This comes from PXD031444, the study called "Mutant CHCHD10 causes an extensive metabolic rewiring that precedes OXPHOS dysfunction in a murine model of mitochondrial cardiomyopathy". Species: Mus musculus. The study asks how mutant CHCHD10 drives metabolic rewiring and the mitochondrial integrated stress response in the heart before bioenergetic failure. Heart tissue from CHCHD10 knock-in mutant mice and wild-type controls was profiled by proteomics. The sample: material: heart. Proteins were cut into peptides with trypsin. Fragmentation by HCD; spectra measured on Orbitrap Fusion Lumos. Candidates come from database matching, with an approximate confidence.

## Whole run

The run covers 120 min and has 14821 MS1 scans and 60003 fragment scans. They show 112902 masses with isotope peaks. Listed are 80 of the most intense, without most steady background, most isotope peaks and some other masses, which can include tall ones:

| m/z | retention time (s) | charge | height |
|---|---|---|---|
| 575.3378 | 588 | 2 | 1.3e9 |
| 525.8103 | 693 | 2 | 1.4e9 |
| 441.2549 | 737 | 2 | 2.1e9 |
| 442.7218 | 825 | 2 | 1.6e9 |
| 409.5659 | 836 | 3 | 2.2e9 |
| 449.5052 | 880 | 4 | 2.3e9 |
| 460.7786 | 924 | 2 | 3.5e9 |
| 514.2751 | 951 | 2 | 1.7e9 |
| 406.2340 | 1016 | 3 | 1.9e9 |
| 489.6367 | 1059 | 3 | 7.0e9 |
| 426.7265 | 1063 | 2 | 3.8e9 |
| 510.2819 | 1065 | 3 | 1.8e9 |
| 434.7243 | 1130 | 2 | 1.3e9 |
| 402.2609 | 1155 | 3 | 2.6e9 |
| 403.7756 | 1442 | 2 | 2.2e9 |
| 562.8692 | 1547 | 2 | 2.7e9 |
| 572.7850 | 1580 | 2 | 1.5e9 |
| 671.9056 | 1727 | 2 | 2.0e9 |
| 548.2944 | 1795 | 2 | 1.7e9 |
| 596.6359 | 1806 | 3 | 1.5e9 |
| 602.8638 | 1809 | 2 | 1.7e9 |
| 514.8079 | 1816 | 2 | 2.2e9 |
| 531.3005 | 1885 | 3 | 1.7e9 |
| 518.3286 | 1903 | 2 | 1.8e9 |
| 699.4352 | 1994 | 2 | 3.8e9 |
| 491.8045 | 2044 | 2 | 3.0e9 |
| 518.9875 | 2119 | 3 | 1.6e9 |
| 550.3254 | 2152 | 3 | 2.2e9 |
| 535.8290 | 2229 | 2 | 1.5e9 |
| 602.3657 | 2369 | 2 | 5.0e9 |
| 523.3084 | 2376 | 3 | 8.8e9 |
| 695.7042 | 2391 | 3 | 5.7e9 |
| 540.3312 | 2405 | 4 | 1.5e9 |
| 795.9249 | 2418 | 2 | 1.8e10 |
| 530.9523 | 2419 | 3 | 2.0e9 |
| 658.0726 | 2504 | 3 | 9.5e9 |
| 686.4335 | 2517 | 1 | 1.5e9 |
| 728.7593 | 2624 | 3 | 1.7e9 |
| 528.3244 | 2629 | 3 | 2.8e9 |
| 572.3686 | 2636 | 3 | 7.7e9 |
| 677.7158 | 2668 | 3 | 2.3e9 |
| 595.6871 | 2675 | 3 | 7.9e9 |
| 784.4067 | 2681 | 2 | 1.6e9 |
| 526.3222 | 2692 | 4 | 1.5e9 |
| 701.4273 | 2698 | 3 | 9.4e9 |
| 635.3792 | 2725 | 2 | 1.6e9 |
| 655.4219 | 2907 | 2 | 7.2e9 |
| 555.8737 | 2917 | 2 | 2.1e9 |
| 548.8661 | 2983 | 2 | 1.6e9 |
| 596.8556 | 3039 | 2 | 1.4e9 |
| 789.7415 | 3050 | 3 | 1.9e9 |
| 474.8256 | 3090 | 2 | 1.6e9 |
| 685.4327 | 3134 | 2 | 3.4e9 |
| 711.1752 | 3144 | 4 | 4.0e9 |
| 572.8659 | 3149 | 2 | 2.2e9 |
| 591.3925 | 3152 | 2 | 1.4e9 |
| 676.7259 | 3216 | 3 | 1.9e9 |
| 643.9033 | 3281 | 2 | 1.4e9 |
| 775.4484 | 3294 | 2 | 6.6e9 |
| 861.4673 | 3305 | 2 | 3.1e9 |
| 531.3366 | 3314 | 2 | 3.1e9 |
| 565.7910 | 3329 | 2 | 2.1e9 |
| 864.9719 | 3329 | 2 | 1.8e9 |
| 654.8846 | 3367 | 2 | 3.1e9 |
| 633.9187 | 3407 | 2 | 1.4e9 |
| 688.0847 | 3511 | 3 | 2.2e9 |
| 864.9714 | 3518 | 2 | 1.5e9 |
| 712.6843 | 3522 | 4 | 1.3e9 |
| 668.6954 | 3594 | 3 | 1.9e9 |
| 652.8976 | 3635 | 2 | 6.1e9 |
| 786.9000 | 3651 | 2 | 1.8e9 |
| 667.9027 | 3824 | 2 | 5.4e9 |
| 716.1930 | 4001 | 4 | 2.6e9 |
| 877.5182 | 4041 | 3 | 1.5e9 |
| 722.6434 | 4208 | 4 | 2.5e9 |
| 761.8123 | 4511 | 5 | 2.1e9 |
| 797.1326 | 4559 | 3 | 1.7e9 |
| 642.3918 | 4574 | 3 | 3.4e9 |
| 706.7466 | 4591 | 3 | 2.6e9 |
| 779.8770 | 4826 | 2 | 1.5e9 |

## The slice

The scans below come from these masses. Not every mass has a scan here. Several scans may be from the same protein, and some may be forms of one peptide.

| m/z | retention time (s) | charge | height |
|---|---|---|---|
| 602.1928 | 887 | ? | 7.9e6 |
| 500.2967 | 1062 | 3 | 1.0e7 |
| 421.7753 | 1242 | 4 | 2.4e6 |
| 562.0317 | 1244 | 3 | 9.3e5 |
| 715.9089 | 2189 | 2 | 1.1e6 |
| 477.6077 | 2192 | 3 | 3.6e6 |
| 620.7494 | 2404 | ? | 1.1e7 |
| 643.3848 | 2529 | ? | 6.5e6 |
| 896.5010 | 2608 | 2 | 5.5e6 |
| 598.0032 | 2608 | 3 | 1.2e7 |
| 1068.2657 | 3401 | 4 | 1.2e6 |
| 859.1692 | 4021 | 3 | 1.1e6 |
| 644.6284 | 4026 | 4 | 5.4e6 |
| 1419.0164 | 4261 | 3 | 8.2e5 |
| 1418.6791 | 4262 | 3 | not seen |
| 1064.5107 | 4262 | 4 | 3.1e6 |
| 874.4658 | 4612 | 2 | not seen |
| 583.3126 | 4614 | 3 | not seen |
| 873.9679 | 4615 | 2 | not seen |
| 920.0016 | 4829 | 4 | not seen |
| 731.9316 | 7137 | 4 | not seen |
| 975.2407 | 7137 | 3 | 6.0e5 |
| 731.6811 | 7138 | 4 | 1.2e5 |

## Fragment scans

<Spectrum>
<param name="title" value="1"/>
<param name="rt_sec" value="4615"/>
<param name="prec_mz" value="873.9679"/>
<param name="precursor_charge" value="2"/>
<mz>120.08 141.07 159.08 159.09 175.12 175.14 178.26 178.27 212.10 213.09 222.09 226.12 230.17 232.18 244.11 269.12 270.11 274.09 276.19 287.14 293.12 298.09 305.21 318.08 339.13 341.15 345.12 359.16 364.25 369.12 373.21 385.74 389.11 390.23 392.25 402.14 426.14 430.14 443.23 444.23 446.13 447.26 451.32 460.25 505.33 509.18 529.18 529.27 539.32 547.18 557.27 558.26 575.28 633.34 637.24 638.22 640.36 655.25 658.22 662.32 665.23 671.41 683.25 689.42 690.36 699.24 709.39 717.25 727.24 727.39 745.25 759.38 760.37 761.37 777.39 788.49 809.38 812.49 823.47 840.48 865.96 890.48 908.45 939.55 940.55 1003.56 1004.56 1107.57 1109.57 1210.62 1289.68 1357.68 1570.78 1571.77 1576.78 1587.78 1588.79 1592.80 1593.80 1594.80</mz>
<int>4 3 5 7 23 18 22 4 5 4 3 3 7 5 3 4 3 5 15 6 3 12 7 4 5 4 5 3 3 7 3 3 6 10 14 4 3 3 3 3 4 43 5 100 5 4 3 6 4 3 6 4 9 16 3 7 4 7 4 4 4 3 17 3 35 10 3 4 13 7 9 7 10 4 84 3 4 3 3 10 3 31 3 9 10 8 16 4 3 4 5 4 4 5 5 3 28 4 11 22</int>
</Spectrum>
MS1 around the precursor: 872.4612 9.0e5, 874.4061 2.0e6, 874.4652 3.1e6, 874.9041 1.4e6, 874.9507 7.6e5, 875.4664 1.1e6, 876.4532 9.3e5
Hits:
1. (tmtpro)-SFTSLVFSNGVER, high, 90%
Ion assignments: 175.12 is y1 | 460.25 is y4 | 1107.57 is y10 | 392.25 is b1 | 539.32 is b2 | 640.36 is b3 | 727.39 is b4 | 840.48 is b5 | 939.55 is b6 | 287.14 is y2-NH3 | 443.23 is y4-NH3 | 557.27 is y5-NH3 | 709.39 is b4-H2O | 364.25 is a1 | 812.49 is a5 | 120.08 is imm F | 305.21 is whole tag | 940.55 is b6 isotope

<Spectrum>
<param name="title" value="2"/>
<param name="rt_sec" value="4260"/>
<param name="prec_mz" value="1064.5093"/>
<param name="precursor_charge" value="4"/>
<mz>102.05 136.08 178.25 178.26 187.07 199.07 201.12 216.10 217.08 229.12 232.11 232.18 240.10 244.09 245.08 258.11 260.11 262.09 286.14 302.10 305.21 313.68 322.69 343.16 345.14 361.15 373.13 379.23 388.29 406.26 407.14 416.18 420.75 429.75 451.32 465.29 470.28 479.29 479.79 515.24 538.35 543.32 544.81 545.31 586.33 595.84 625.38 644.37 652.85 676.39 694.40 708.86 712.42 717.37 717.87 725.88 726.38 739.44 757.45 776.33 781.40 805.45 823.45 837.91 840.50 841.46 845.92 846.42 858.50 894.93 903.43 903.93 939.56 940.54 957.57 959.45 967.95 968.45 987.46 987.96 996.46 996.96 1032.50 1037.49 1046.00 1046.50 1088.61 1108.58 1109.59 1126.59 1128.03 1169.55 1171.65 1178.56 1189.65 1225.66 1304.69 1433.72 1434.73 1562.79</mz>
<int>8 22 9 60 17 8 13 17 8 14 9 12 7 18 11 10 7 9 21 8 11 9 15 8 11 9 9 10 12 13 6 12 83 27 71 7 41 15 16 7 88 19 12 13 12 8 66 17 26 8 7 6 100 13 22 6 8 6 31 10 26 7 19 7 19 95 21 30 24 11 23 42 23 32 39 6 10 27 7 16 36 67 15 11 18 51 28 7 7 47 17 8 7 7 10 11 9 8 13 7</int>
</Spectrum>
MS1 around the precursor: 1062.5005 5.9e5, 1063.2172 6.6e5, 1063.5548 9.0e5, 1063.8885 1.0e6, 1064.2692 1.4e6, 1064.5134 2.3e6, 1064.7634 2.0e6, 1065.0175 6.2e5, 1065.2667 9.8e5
Hits:
1. (tmtpro)-THTLTVMTDEQEDEGVYTC(cam)VATN(deam)EVGEVESSSK(tmtpro), low, 50%
2. (tmtpro)-THTLTVMTDEQEDEGVYTC(cam)VATNEVGEVESSSK(tmtpro) via the M+1 peak, very low, 35%
Ion assignments under the best match: 451.32 is y1 | 538.35 is y2 | 625.38 is y3 | 712.42 is y4 | 841.46 is y5 | 940.54 is y6 | 1126.59 is y8 | 1225.66 is y9 | 406.26 is b1 | 543.32 is b2 | 644.37 is b3 | 322.69 is b3++ | 757.45 is b4 | 379.23 is b4++ | 858.50 is b5 | 429.75 is b5++ | 957.57 is b6 | 479.29 is b6++ | 1088.61 is b7 | 544.81 is b7++ | 1189.65 is b8 | 1304.69 is b9 | 652.85 is b9++ | 1433.72 is b10 | 717.37 is b10++ | 781.40 is b11++ | 845.92 is b12++ | 903.43 is b13++ | 967.95 is b14++ | 996.46 is b15++ | 1046.00 is b16++ | 694.40 is y4-H2O | 823.45 is y5-H2O | 1108.58 is y8-H2O | 313.68 is b3-H2O++ | 739.44 is b4-H2O | 840.50 is b5-H2O | 420.75 is b5-H2O++ | 939.56 is b6-H2O | 470.28 is b6-H2O++ | 1171.65 is b8-H2O | 586.33 is b8-H2O++ | 894.93 is b13-NH3++ | 959.45 is b14-NH3++ | 987.46 is b15-H2O++ | 987.96 is b15-NH3++ | 1037.49 is b16-NH3++ | 187.07 is int EG | 199.07 is int TD-H2O | 201.12 is int TV | 217.08 is int TD | 229.12 is int EV | 232.11 is int C(cam)V-CO | 240.10 is int EQ-H2O | 245.08 is int DE | 258.11 is int EQ | 260.11 is int C(cam)V | 262.09 is int TC(cam) | 286.14 is int EGV | 302.10 is int DEG | 361.15 is int TC(cam)V | 373.13 is int DEQ | 102.05 is imm E | 136.08 is imm Y | 305.21 is whole tag | 479.79 is b6++ isotope | 545.31 is b7++ isotope | 717.87 is b10++ isotope | 846.42 is b12++ isotope | 903.93 is b13++ isotope | 996.96 is b15++ isotope | 1109.59 is y8-H2O isotope | 1434.73 is b10 isotope

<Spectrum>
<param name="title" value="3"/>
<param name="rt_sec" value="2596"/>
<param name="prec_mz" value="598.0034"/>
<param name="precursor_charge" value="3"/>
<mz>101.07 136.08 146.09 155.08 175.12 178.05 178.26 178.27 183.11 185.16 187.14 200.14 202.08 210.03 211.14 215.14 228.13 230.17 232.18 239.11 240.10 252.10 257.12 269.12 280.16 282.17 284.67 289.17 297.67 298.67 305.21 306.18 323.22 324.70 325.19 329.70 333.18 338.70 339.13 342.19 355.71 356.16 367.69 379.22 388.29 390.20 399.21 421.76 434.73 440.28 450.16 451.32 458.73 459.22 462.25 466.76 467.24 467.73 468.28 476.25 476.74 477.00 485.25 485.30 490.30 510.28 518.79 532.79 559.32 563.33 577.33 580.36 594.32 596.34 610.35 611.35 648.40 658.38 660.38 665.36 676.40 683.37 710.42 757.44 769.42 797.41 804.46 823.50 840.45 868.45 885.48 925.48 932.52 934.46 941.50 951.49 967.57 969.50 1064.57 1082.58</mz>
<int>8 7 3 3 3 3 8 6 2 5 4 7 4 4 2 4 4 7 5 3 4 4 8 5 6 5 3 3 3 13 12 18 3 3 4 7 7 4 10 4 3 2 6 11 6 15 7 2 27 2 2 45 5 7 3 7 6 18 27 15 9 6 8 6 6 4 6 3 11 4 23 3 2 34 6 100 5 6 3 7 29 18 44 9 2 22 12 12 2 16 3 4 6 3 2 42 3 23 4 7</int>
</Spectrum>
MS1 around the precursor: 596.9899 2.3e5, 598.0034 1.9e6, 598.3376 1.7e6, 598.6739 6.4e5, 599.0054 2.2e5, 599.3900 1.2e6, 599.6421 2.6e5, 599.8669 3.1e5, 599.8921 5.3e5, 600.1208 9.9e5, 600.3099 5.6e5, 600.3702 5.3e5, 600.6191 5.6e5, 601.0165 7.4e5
Hits:
1. (tmtpro)-YQSNATLVC(cam)K(tmtpro), very high, 99%
Ion assignments: 451.32 is y1 | 611.35 is y2 | 306.18 is y2++ | 710.42 is y3 | 355.71 is y3++ | 823.50 is y4 | 468.28 is b1 | 596.34 is b2 | 683.37 is b3 | 797.41 is b4 | 868.45 is b5 | 969.50 is b6 | 1082.58 is b7 | 594.32 is y2-NH3 | 297.67 is y2-NH3++ | 665.36 is b3-H2O | 951.49 is b6-H2O | 1064.57 is b7-H2O | 440.28 is a1 | 769.42 is a4 | 840.45 is a5 | 941.50 is a6 | 187.14 is int TL-CO | 202.08 is int SN | 215.14 is int TL | 101.07 is imm Q | 136.08 is imm Y | 305.21 is whole tag

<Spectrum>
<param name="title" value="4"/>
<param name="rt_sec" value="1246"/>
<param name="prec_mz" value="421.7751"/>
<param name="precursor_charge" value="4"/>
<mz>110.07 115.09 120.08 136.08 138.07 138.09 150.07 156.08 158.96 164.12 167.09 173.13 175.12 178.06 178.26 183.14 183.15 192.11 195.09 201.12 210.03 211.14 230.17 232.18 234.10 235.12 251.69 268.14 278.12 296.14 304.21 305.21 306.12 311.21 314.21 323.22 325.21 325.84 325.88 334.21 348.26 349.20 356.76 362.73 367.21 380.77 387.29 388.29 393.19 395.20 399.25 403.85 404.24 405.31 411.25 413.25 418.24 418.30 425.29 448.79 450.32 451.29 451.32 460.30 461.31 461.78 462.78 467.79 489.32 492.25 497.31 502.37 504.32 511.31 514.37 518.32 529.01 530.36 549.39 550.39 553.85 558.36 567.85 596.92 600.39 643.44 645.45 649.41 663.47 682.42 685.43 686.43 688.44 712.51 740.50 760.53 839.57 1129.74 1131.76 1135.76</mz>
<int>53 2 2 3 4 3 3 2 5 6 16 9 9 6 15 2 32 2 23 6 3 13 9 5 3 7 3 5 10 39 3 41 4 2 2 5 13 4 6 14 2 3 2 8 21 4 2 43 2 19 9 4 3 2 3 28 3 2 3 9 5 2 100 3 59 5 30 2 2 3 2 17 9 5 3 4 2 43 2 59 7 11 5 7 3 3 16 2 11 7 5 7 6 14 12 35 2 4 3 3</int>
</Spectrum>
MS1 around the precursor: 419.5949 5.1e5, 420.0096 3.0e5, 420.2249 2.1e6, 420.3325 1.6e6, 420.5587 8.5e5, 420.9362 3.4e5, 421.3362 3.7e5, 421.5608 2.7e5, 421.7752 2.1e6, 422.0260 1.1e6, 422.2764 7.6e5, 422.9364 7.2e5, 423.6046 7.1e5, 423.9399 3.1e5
Hits:
1. VTGHPK(tmtpro)PIVK(tmtpro), very high, 99%
Ion assignments: 451.32 is y1 | 550.39 is y2 | 663.47 is y3 | 760.53 is y4 | 380.77 is y4++ | 596.92 is y5++ | 645.45 is y6++ | 529.01 is y9+++ | 201.12 is b2 | 395.20 is b4 | 492.25 is b5 | 462.78 is b6++ | 511.31 is b7++ | 567.85 is b8++ | 173.13 is a2 | 367.21 is a4 | 278.12 is int TGH-H2O | 296.14 is int TGH | 393.19 is int TGHP | 643.44 is int K(tmtpro)PI | 740.50 is int PK(tmtpro)PI | 839.57 is int PK(tmtpro)PIV | 110.07 is imm H | 305.21 is whole tag

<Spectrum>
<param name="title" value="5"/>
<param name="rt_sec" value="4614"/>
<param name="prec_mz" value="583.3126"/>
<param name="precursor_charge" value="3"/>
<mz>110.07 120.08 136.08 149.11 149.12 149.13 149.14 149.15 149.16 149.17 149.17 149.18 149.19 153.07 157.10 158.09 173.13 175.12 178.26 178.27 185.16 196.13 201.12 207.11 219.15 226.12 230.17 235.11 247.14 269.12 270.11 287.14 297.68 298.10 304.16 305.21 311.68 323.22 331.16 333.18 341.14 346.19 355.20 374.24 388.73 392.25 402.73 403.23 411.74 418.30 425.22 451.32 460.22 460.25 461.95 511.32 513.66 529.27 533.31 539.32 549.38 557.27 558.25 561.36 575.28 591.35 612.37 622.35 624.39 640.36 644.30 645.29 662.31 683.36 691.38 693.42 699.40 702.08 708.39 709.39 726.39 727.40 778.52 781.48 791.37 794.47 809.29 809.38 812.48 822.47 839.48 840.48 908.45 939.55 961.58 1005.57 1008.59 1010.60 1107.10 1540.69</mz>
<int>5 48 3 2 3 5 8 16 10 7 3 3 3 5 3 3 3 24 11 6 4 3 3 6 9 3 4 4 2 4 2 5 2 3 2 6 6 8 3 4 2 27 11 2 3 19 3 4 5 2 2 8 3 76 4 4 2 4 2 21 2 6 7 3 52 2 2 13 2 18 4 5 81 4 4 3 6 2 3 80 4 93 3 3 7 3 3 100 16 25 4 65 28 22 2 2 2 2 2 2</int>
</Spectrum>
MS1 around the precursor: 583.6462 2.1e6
Compared with scan 1, the neutral mass is about 0.99 Da heavier. The peaks in common include that scan's b1, b2, b3, b4, b5, b6, y1 and y4.
Hits:
1. (tmtpro)-SFTSLVFSN(deam)GVER, very high, 99%
Ion assignments: 175.12 is y1 | 304.16 is y2 | 403.23 is y3 | 460.25 is y4 | 575.28 is y5 | 662.31 is y6 | 809.38 is y7 | 908.45 is y8 | 392.25 is b1 | 539.32 is b2 | 640.36 is b3 | 727.40 is b4 | 840.48 is b5 | 939.55 is b6 | 158.09 is y1-NH3 | 287.14 is y2-NH3 | 557.27 is y5-H2O | 558.25 is y5-NH3 | 644.30 is y6-H2O | 645.29 is y6-NH3 | 791.37 is y7-H2O | 622.35 is b3-H2O | 709.39 is b4-H2O | 822.47 is b5-H2O | 511.32 is a2 | 612.37 is a3 | 699.40 is a4 | 812.48 is a5 | 157.10 is int GV | 173.13 is int SL-CO | 201.12 is int SL | 207.11 is int FS-CO | 219.15 is int VF-CO | 235.11 is int FS | 247.14 is int VF | 120.08 is imm F | 305.21 is whole tag

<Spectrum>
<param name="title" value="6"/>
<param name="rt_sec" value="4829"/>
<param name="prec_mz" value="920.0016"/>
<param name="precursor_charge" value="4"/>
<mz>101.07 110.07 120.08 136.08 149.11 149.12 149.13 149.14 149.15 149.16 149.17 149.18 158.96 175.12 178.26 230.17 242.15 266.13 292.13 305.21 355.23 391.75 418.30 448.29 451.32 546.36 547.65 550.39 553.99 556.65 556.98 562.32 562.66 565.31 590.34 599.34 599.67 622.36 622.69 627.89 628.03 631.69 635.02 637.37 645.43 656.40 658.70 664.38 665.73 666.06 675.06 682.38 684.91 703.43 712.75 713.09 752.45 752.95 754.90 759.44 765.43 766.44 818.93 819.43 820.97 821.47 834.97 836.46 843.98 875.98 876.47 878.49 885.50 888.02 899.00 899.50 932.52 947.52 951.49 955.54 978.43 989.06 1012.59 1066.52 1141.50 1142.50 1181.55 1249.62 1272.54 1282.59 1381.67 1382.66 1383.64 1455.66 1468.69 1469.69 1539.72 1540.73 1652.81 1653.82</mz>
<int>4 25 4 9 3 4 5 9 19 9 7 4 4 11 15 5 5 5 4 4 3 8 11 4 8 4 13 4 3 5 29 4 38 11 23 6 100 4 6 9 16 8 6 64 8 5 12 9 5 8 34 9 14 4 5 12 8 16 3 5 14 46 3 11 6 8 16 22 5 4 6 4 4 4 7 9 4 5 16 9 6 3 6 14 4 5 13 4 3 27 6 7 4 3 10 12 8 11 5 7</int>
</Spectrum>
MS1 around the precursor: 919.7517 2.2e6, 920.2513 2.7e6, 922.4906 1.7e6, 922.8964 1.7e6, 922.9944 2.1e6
Hits:
1. (tmtpro)-IQEFK(tmtpro)GGYHQLIIASVTDDDATVYQVR via the M+2 peak, very high, 99%
Ion assignments: 175.12 is y1 | 565.31 is y4 | 664.38 is y5 | 765.43 is y6 | 836.46 is y7 | 951.49 is y8 | 1066.52 is y9 | 1181.55 is y10 | 1282.59 is y11 | 1381.67 is y12 | 1468.69 is y13 | 1539.72 is y14 | 1652.81 is y15 | 418.30 is b1 | 546.36 is b2 | 627.89 is b5++ | 656.40 is b6++ | 684.91 is b7++ | 766.44 is b8++ | 834.97 is b9++ | 556.98 is b9+++ | 899.00 is b10++ | 599.67 is b10+++ | 955.54 is b11++ | 637.37 is b11+++ | 675.06 is b12+++ | 712.75 is b13+++ | 819.43 is y7-NH3 | 242.15 is int QL | 266.13 is int HQ | 292.13 is int YQ | 355.23 is int QLI | 101.07 is imm Q | 110.07 is imm H | 120.08 is imm F | 136.08 is imm Y | 305.21 is whole tag | 713.09 is b13+++ isotope | 899.50 is b10++ isotope | 1382.66 is y12 isotope | 1469.69 is y13 isotope | 1540.73 is y14 isotope | 1653.82 is y15 isotope

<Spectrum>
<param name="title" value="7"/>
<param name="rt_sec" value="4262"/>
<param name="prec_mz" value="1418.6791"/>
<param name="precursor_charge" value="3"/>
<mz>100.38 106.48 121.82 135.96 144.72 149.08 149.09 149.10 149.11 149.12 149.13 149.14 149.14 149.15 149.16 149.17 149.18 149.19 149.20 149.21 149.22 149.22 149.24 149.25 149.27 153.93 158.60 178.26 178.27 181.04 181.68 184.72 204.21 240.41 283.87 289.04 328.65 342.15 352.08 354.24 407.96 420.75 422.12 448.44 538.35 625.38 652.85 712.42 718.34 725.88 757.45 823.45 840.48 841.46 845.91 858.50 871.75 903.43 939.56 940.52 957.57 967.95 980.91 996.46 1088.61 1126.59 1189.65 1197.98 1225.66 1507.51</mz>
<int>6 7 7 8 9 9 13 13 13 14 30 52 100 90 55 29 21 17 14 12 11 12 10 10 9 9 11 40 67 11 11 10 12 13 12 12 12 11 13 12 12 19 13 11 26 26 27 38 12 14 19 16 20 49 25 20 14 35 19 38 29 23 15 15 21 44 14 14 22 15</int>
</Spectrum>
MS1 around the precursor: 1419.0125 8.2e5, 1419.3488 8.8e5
Hits:
1. (tmtpro)-THTLTVMTDEQEDEGVYTC(cam)VATNEVGEVESSSK(tmtpro), very high, 99%
Ion assignments: 538.35 is y2 | 625.38 is y3 | 712.42 is y4 | 841.46 is y5 | 940.52 is y6 | 1126.59 is y8 | 1225.66 is y9 | 757.45 is b4 | 858.50 is b5 | 957.57 is b6 | 1088.61 is b7 | 1189.65 is b8 | 652.85 is b9++ | 845.91 is b12++ | 903.43 is b13++ | 967.95 is b14++ | 996.46 is b15++ | 823.45 is y5-H2O | 420.75 is b5-H2O++ | 939.56 is b6-H2O

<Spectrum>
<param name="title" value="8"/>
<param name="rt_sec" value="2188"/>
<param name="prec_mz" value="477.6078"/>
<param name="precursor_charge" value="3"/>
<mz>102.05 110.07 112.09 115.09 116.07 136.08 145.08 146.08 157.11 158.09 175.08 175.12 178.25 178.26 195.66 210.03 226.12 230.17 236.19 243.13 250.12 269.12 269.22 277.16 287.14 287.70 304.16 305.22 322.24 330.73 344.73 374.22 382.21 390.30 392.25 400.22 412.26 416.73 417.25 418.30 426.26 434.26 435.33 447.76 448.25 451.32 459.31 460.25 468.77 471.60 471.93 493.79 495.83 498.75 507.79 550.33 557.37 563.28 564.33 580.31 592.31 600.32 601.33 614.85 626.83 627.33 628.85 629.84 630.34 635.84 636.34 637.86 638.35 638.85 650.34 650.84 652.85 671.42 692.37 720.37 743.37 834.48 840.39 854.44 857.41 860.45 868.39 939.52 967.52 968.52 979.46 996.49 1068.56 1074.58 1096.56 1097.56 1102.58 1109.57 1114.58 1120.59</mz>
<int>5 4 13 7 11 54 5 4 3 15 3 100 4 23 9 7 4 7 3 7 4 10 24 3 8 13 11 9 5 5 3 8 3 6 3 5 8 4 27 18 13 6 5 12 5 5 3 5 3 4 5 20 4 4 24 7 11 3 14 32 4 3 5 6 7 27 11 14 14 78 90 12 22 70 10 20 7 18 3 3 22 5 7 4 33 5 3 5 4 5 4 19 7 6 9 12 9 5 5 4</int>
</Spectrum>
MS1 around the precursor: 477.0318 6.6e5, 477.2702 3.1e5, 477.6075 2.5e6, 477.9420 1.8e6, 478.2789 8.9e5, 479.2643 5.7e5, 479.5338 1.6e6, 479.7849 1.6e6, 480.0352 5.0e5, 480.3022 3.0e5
Hits:
1. (tmtpro)-IRNYYLER, very high, 99%
Ion assignments: 175.12 is y1 | 304.16 is y2 | 417.25 is y3 | 580.31 is y4 | 743.37 is y5 | 857.41 is y6 | 418.30 is b1 | 287.70 is b2++ | 344.73 is b3++ | 426.26 is b4++ | 507.79 is b5++ | 564.33 is b6++ | 628.85 is b7++ | 157.11 is y1-H2O | 158.09 is y1-NH3 | 287.14 is y2-NH3 | 400.22 is y3-NH3 | 563.28 is y4-NH3 | 840.39 is y6-NH3 | 996.49 is y7-NH3 | 498.75 is y7-NH3++ | 557.37 is b2-NH3 | 671.42 is b3-NH3 | 834.48 is b4-NH3 | 390.30 is a1 | 471.60 is parent-H2O+++ | 471.93 is parent-NH3+++ | 102.05 is imm E | 112.09 is imm R-NH3 | 136.08 is imm Y | 305.22 is whole tag

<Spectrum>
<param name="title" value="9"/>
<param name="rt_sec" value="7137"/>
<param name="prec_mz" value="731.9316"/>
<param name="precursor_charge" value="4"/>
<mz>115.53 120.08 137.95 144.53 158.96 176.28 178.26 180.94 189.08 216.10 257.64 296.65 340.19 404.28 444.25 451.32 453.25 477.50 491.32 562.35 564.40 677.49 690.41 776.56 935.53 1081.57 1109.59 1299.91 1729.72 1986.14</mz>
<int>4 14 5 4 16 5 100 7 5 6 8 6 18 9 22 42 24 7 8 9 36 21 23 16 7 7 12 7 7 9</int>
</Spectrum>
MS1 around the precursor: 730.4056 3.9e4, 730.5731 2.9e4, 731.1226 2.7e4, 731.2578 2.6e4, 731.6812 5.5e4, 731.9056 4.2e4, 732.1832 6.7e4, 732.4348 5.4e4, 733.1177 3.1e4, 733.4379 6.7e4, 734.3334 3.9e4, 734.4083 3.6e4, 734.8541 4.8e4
Hits:
1. (tmtpro)-VSAQNTFGISEPLEVASIVIIK(tmtpro) via the M+1 peak, high, 90%
Ion assignments: 451.32 is y1 | 564.40 is y2 | 677.49 is y3 | 776.56 is y4 | 404.28 is b1 | 491.32 is b2 | 562.35 is b3 | 690.41 is b4 | 1109.59 is b8 | 216.10 is int NT | 340.19 is int EPL | 120.08 is imm F

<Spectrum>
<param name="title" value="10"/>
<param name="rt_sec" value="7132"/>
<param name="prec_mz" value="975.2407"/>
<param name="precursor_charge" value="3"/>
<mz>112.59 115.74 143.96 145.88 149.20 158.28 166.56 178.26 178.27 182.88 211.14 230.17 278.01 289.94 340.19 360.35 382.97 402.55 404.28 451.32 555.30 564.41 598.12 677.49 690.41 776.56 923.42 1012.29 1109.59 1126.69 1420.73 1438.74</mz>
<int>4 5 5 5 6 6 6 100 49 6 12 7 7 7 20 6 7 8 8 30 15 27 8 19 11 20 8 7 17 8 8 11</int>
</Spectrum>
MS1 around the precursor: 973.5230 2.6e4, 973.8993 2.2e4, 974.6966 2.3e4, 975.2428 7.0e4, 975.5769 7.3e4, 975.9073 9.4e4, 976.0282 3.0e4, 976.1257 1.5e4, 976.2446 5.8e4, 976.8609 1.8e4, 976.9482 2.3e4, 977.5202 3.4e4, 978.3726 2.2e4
Hits:
1. (tmtpro)-VSAQNTFGISEPLEVASIVIIK(tmtpro), high, 90%
Ion assignments: 451.32 is y1 | 564.41 is y2 | 677.49 is y3 | 776.56 is y4 | 404.28 is b1 | 690.41 is b4 | 1109.59 is b8 | 1438.74 is b11 | 1420.73 is b11-H2O | 340.19 is int EPL

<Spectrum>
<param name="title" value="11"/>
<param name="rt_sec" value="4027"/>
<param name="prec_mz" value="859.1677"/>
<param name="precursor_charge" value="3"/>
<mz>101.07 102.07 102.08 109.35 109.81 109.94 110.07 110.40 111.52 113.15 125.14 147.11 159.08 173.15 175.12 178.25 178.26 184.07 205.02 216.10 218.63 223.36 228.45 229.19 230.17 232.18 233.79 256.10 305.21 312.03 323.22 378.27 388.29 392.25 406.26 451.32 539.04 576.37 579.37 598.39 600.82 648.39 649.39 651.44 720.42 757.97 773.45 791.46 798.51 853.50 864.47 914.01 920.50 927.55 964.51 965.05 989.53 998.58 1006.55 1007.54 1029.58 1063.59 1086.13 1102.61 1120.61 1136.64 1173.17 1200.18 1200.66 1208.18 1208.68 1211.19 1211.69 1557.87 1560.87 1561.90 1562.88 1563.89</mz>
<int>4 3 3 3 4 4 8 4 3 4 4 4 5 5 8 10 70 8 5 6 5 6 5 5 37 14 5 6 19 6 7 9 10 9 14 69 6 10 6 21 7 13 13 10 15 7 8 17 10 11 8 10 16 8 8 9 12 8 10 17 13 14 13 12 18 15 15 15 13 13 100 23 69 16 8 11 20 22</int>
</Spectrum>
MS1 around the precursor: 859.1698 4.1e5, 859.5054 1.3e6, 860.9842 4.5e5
Hits:
1. (tmtpro)-TLEGMGAVHALRGEVVSIK(tmtpro), high, 90%
Ion assignments: 451.32 is y1 | 651.44 is y3 | 406.26 is b1 | 648.39 is b3 | 964.51 is b7 | 1063.59 is b8 | 1200.66 is b9 | 600.82 is b9++ | 1006.55 is b17++ | 378.27 is a1 | 853.50 is parent-NH3+++ | 110.07 is imm H | 305.21 is whole tag

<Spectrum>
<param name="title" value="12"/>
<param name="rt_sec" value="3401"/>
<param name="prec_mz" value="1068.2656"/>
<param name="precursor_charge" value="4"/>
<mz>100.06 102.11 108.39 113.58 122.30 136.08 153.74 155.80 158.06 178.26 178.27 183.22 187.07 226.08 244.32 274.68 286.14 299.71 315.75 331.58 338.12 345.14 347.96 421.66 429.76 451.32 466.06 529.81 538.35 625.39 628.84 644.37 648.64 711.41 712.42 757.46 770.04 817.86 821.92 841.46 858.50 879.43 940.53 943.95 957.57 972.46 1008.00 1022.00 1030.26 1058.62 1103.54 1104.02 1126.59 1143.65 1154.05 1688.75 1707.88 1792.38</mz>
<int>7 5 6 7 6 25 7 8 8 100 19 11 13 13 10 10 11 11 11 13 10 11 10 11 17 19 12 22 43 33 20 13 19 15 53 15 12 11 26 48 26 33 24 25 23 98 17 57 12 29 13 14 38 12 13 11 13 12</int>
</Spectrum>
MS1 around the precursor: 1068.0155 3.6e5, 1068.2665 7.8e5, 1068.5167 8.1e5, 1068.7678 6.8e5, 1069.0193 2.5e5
Against scan 7, this peptide measures about 16.02 Da heavier. Shared peaks include that scan's b5, b6, y2, y3, y4, y5, y6 and y8.
Hits:
1. (tmtpro)-THTLTVM(ox)TDEQEDEGVYTC(cam)VATNEVGEVESSSK(tmtpro), high, 85%
Ion assignments: 451.32 is y1 | 538.35 is y2 | 625.39 is y3 | 712.42 is y4 | 841.46 is y5 | 940.53 is y6 | 1126.59 is y8 | 644.37 is b3 | 757.46 is b4 | 858.50 is b5 | 429.76 is b5++ | 957.57 is b6 | 286.14 is int EGV | 345.14 is int TNE | 136.08 is imm Y

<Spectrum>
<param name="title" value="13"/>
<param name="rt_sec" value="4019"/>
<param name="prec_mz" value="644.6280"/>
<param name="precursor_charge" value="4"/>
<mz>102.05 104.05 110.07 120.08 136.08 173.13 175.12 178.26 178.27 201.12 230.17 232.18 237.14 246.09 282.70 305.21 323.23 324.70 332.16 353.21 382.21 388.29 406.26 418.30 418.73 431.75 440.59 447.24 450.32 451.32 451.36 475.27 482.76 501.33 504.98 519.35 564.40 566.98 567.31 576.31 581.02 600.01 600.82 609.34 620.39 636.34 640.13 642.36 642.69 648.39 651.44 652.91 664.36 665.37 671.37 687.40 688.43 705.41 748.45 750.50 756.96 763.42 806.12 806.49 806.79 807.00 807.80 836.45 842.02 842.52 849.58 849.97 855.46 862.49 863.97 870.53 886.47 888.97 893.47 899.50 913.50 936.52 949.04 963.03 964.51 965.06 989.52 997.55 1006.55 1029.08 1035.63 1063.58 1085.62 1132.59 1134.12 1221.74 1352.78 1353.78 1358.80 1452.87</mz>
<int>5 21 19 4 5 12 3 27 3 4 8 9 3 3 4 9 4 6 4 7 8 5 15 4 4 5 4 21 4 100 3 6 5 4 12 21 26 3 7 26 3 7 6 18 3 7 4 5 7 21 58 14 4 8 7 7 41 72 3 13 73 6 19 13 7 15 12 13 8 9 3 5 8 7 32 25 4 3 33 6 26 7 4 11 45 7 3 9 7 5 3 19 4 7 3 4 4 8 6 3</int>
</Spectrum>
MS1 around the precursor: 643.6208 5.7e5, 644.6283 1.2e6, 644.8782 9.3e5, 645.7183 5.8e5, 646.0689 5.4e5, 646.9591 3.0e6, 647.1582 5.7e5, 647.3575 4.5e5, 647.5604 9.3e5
Same neutral mass as scan 11, in a different charge state and at about the same time. The peaks in common include that scan's b1, b3, b7, b8, b9++, b17++, y1 and y3.
Hits:
1. (tmtpro)-TLEGMGAVHALRGEVVSIK(tmtpro), very high, 99%
Ion assignments: 451.32 is y1 | 564.40 is y2 | 282.70 is y2++ | 651.44 is y3 | 750.50 is y4 | 849.58 is y5 | 1035.63 is y7 | 652.91 is y9++ | 688.43 is y10++ | 756.96 is y11++ | 504.98 is y11+++ | 806.49 is y12++ | 842.02 is y13++ | 870.53 is y14++ | 1029.08 is y17++ | 1085.62 is y18++ | 406.26 is b1 | 519.35 is b2 | 648.39 is b3 | 705.41 is b4 | 836.45 is b5 | 893.47 is b6 | 964.51 is b7 | 1063.58 is b8 | 600.82 is b9++ | 636.34 is b10++ | 863.97 is b14++ | 576.31 is b14+++ | 913.50 is b15++ | 609.34 is b15+++ | 963.03 is b16++ | 642.36 is b16+++ | 1006.55 is b17++ | 671.37 is b17+++ | 748.45 is y11-NH3++ | 501.33 is b2-H2O | 687.40 is b4-H2O | 855.46 is b14-NH3++ | 997.55 is b17-H2O++ | 620.39 is a3 | 936.52 is a7 | 640.13 is parent-H2O++++ | 173.13 is int SI-CO | 201.12 is int SI | 237.14 is int VH | 246.09 is int GMG | 102.05 is imm E | 104.05 is imm M | 110.07 is imm H | 305.21 is whole tag | 642.69 is b16+++ isotope | 807.00 is y12++ isotope | 842.52 is y13++ isotope

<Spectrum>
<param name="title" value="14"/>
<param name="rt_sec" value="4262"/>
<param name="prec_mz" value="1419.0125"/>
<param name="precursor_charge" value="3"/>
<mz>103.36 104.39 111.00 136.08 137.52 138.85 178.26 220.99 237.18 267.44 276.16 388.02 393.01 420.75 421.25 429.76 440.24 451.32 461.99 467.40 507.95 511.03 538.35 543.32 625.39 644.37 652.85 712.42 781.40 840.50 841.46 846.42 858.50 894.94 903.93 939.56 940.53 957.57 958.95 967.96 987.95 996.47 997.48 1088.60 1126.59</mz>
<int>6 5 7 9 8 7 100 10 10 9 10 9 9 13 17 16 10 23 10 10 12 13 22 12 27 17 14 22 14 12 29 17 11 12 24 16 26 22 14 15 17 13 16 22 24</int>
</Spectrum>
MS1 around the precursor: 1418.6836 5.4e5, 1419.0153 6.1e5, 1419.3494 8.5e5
Hits:
1. (tmtpro)-THTLTVMTDEQEDEGVYTC(cam)VATNEVGEVESSSK(tmtpro) via the M+1 peak, moderate, 80%
2. (tmtpro)-THTLTVMTDEQEDEGVYTC(cam)VATN(deam)EVGEVESSSK(tmtpro), very low, 20%
The 1 Da shift has two readings: isotope or deamidation.
Ion assignments under the best match: 451.32 is y1 | 538.35 is y2 | 625.39 is y3 | 712.42 is y4 | 841.46 is y5 | 940.53 is y6 | 1126.59 is y8 | 543.32 is b2 | 644.37 is b3 | 858.50 is b5 | 429.76 is b5++ | 957.57 is b6 | 1088.60 is b7 | 652.85 is b9++ | 781.40 is b11++ | 967.96 is b14++ | 996.47 is b15++ | 840.50 is b5-H2O | 420.75 is b5-H2O++ | 939.56 is b6-H2O | 958.95 is b14-H2O++ | 987.95 is b15-NH3++ | 136.08 is imm Y

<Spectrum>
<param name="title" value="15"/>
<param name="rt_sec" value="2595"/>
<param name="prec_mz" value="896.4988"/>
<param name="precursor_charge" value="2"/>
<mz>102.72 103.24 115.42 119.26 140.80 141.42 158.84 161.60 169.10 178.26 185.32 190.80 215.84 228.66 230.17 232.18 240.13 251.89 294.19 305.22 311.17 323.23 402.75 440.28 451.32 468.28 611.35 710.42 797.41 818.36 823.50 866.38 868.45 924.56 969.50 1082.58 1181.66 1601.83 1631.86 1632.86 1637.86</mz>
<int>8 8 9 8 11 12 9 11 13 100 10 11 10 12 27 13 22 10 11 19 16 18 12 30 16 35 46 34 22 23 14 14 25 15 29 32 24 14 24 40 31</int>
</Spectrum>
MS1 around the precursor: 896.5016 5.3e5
The same neutral mass as scan 3, at another charge and at about the same time. Shared peaks include scan 3's b4, b5, b6, b7, y1, y2, y3 and y4.
Hits:
1. (tmtpro)-YQSNATLVC(cam)K(tmtpro), very high, 99%
Ion assignments: 451.32 is y1 | 611.35 is y2 | 710.42 is y3 | 823.50 is y4 | 924.56 is y5 | 468.28 is b1 | 797.41 is b4 | 868.45 is b5 | 969.50 is b6 | 1082.58 is b7 | 1181.66 is b8 | 440.28 is a1 | 305.22 is whole tag

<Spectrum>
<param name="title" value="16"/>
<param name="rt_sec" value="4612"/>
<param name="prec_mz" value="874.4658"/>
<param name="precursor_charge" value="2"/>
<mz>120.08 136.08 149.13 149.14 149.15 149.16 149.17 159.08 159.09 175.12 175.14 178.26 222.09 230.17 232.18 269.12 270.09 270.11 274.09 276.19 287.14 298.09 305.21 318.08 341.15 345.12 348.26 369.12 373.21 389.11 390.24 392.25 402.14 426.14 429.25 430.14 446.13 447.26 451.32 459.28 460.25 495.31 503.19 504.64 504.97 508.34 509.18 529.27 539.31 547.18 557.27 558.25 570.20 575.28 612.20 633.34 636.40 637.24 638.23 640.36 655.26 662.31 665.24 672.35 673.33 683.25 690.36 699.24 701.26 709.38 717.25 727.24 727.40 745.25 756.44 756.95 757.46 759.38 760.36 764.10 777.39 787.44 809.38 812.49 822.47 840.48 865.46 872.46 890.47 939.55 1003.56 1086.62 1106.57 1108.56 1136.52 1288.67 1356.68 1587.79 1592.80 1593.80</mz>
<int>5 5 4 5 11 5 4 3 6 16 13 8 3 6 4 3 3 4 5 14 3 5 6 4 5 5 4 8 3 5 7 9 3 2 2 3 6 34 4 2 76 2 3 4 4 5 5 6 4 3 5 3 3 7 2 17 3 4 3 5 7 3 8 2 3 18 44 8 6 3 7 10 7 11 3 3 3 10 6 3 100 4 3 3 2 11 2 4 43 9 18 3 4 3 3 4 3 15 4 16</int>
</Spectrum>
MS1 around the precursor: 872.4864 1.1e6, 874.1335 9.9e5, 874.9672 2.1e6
The same neutral mass as scan 5, in a different charge state and at about the same time. The peaks in common include scan 5's b4, b5, b6, y1, y4, y5, y6 and y7.
Hits:
1. (tmtpro)-SFTSLVFSN(deam)GVER, very high, 99%
Ion assignments: 175.12 is y1 | 460.25 is y4 | 575.28 is y5 | 662.31 is y6 | 809.38 is y7 | 1108.56 is y10 | 1356.68 is y12 | 392.25 is b1 | 539.31 is b2 | 640.36 is b3 | 727.40 is b4 | 840.48 is b5 | 939.55 is b6 | 1086.62 is b7 | 1288.67 is b9 | 287.14 is y2-NH3 | 557.27 is y5-H2O | 558.25 is y5-NH3 | 709.38 is b4-H2O | 822.47 is b5-H2O | 812.49 is a5 | 865.46 is parent-H2O++ | 120.08 is imm F | 305.21 is whole tag

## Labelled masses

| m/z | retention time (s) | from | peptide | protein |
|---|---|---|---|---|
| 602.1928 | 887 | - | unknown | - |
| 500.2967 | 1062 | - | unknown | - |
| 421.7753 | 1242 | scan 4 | VTGHPK(tmtpro)PIVK(tmtpro) | Ttn |
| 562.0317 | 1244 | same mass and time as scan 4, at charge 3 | VTGHPK(tmtpro)PIVK(tmtpro) | Ttn |
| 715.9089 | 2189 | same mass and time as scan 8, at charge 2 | (tmtpro)-IRNYYLER | Ttn |
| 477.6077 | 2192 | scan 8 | (tmtpro)-IRNYYLER | Ttn |
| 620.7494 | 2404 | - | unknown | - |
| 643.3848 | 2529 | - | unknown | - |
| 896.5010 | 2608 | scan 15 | (tmtpro)-YQSNATLVC(cam)K(tmtpro) | Ttn |
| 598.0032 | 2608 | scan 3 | (tmtpro)-YQSNATLVC(cam)K(tmtpro) | Ttn |
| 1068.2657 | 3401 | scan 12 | (tmtpro)-THTLTVM(ox)TDEQEDEGVYTC(cam)VATNEVGEVESSSK(tmtpro) | Ttn |
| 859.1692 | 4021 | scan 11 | (tmtpro)-TLEGMGAVHALRGEVVSIK(tmtpro) | Ttn |
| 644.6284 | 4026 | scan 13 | (tmtpro)-TLEGMGAVHALRGEVVSIK(tmtpro) | Ttn |
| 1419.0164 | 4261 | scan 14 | (tmtpro)-THTLTVMTDEQEDEGVYTC(cam)VATNEVGEVESSSK(tmtpro) via the M+1 peak (uncertain) | Ttn |
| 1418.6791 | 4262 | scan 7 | (tmtpro)-THTLTVMTDEQEDEGVYTC(cam)VATNEVGEVESSSK(tmtpro) | Ttn |
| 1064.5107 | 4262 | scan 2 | (tmtpro)-THTLTVMTDEQEDEGVYTC(cam)VATN(deam)EVGEVESSSK(tmtpro) (modification uncertain) | Ttn |
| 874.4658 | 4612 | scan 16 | (tmtpro)-SFTSLVFSN(deam)GVER | Ttn |
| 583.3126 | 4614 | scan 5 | (tmtpro)-SFTSLVFSN(deam)GVER | Ttn |
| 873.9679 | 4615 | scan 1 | (tmtpro)-SFTSLVFSNGVER | Ttn |
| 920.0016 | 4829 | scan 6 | (tmtpro)-IQEFK(tmtpro)GGYHQLIIASVTDDDATVYQVR via the M+2 peak | Ttn |
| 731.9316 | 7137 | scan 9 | (tmtpro)-VSAQNTFGISEPLEVASIVIIK(tmtpro) via the M+1 peak | Ttn |
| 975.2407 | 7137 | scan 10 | (tmtpro)-VSAQNTFGISEPLEVASIVIIK(tmtpro) | Ttn |
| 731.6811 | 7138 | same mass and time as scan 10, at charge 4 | (tmtpro)-VSAQNTFGISEPLEVASIVIIK(tmtpro) | Ttn |

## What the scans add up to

- Scans 1, 2, 3, 4, 5, 6, 7, 8, 9, 10, 11, 12, 13, 14, 15 and 16: 8 peptides of Titin (Ttn, A2ASS6). These scans cover residues 32376-32408, 32587-32608, 32645-32652, 32730-32749, 32766-32792, 32819-32837 and 32870-32882 of its 35213 residues.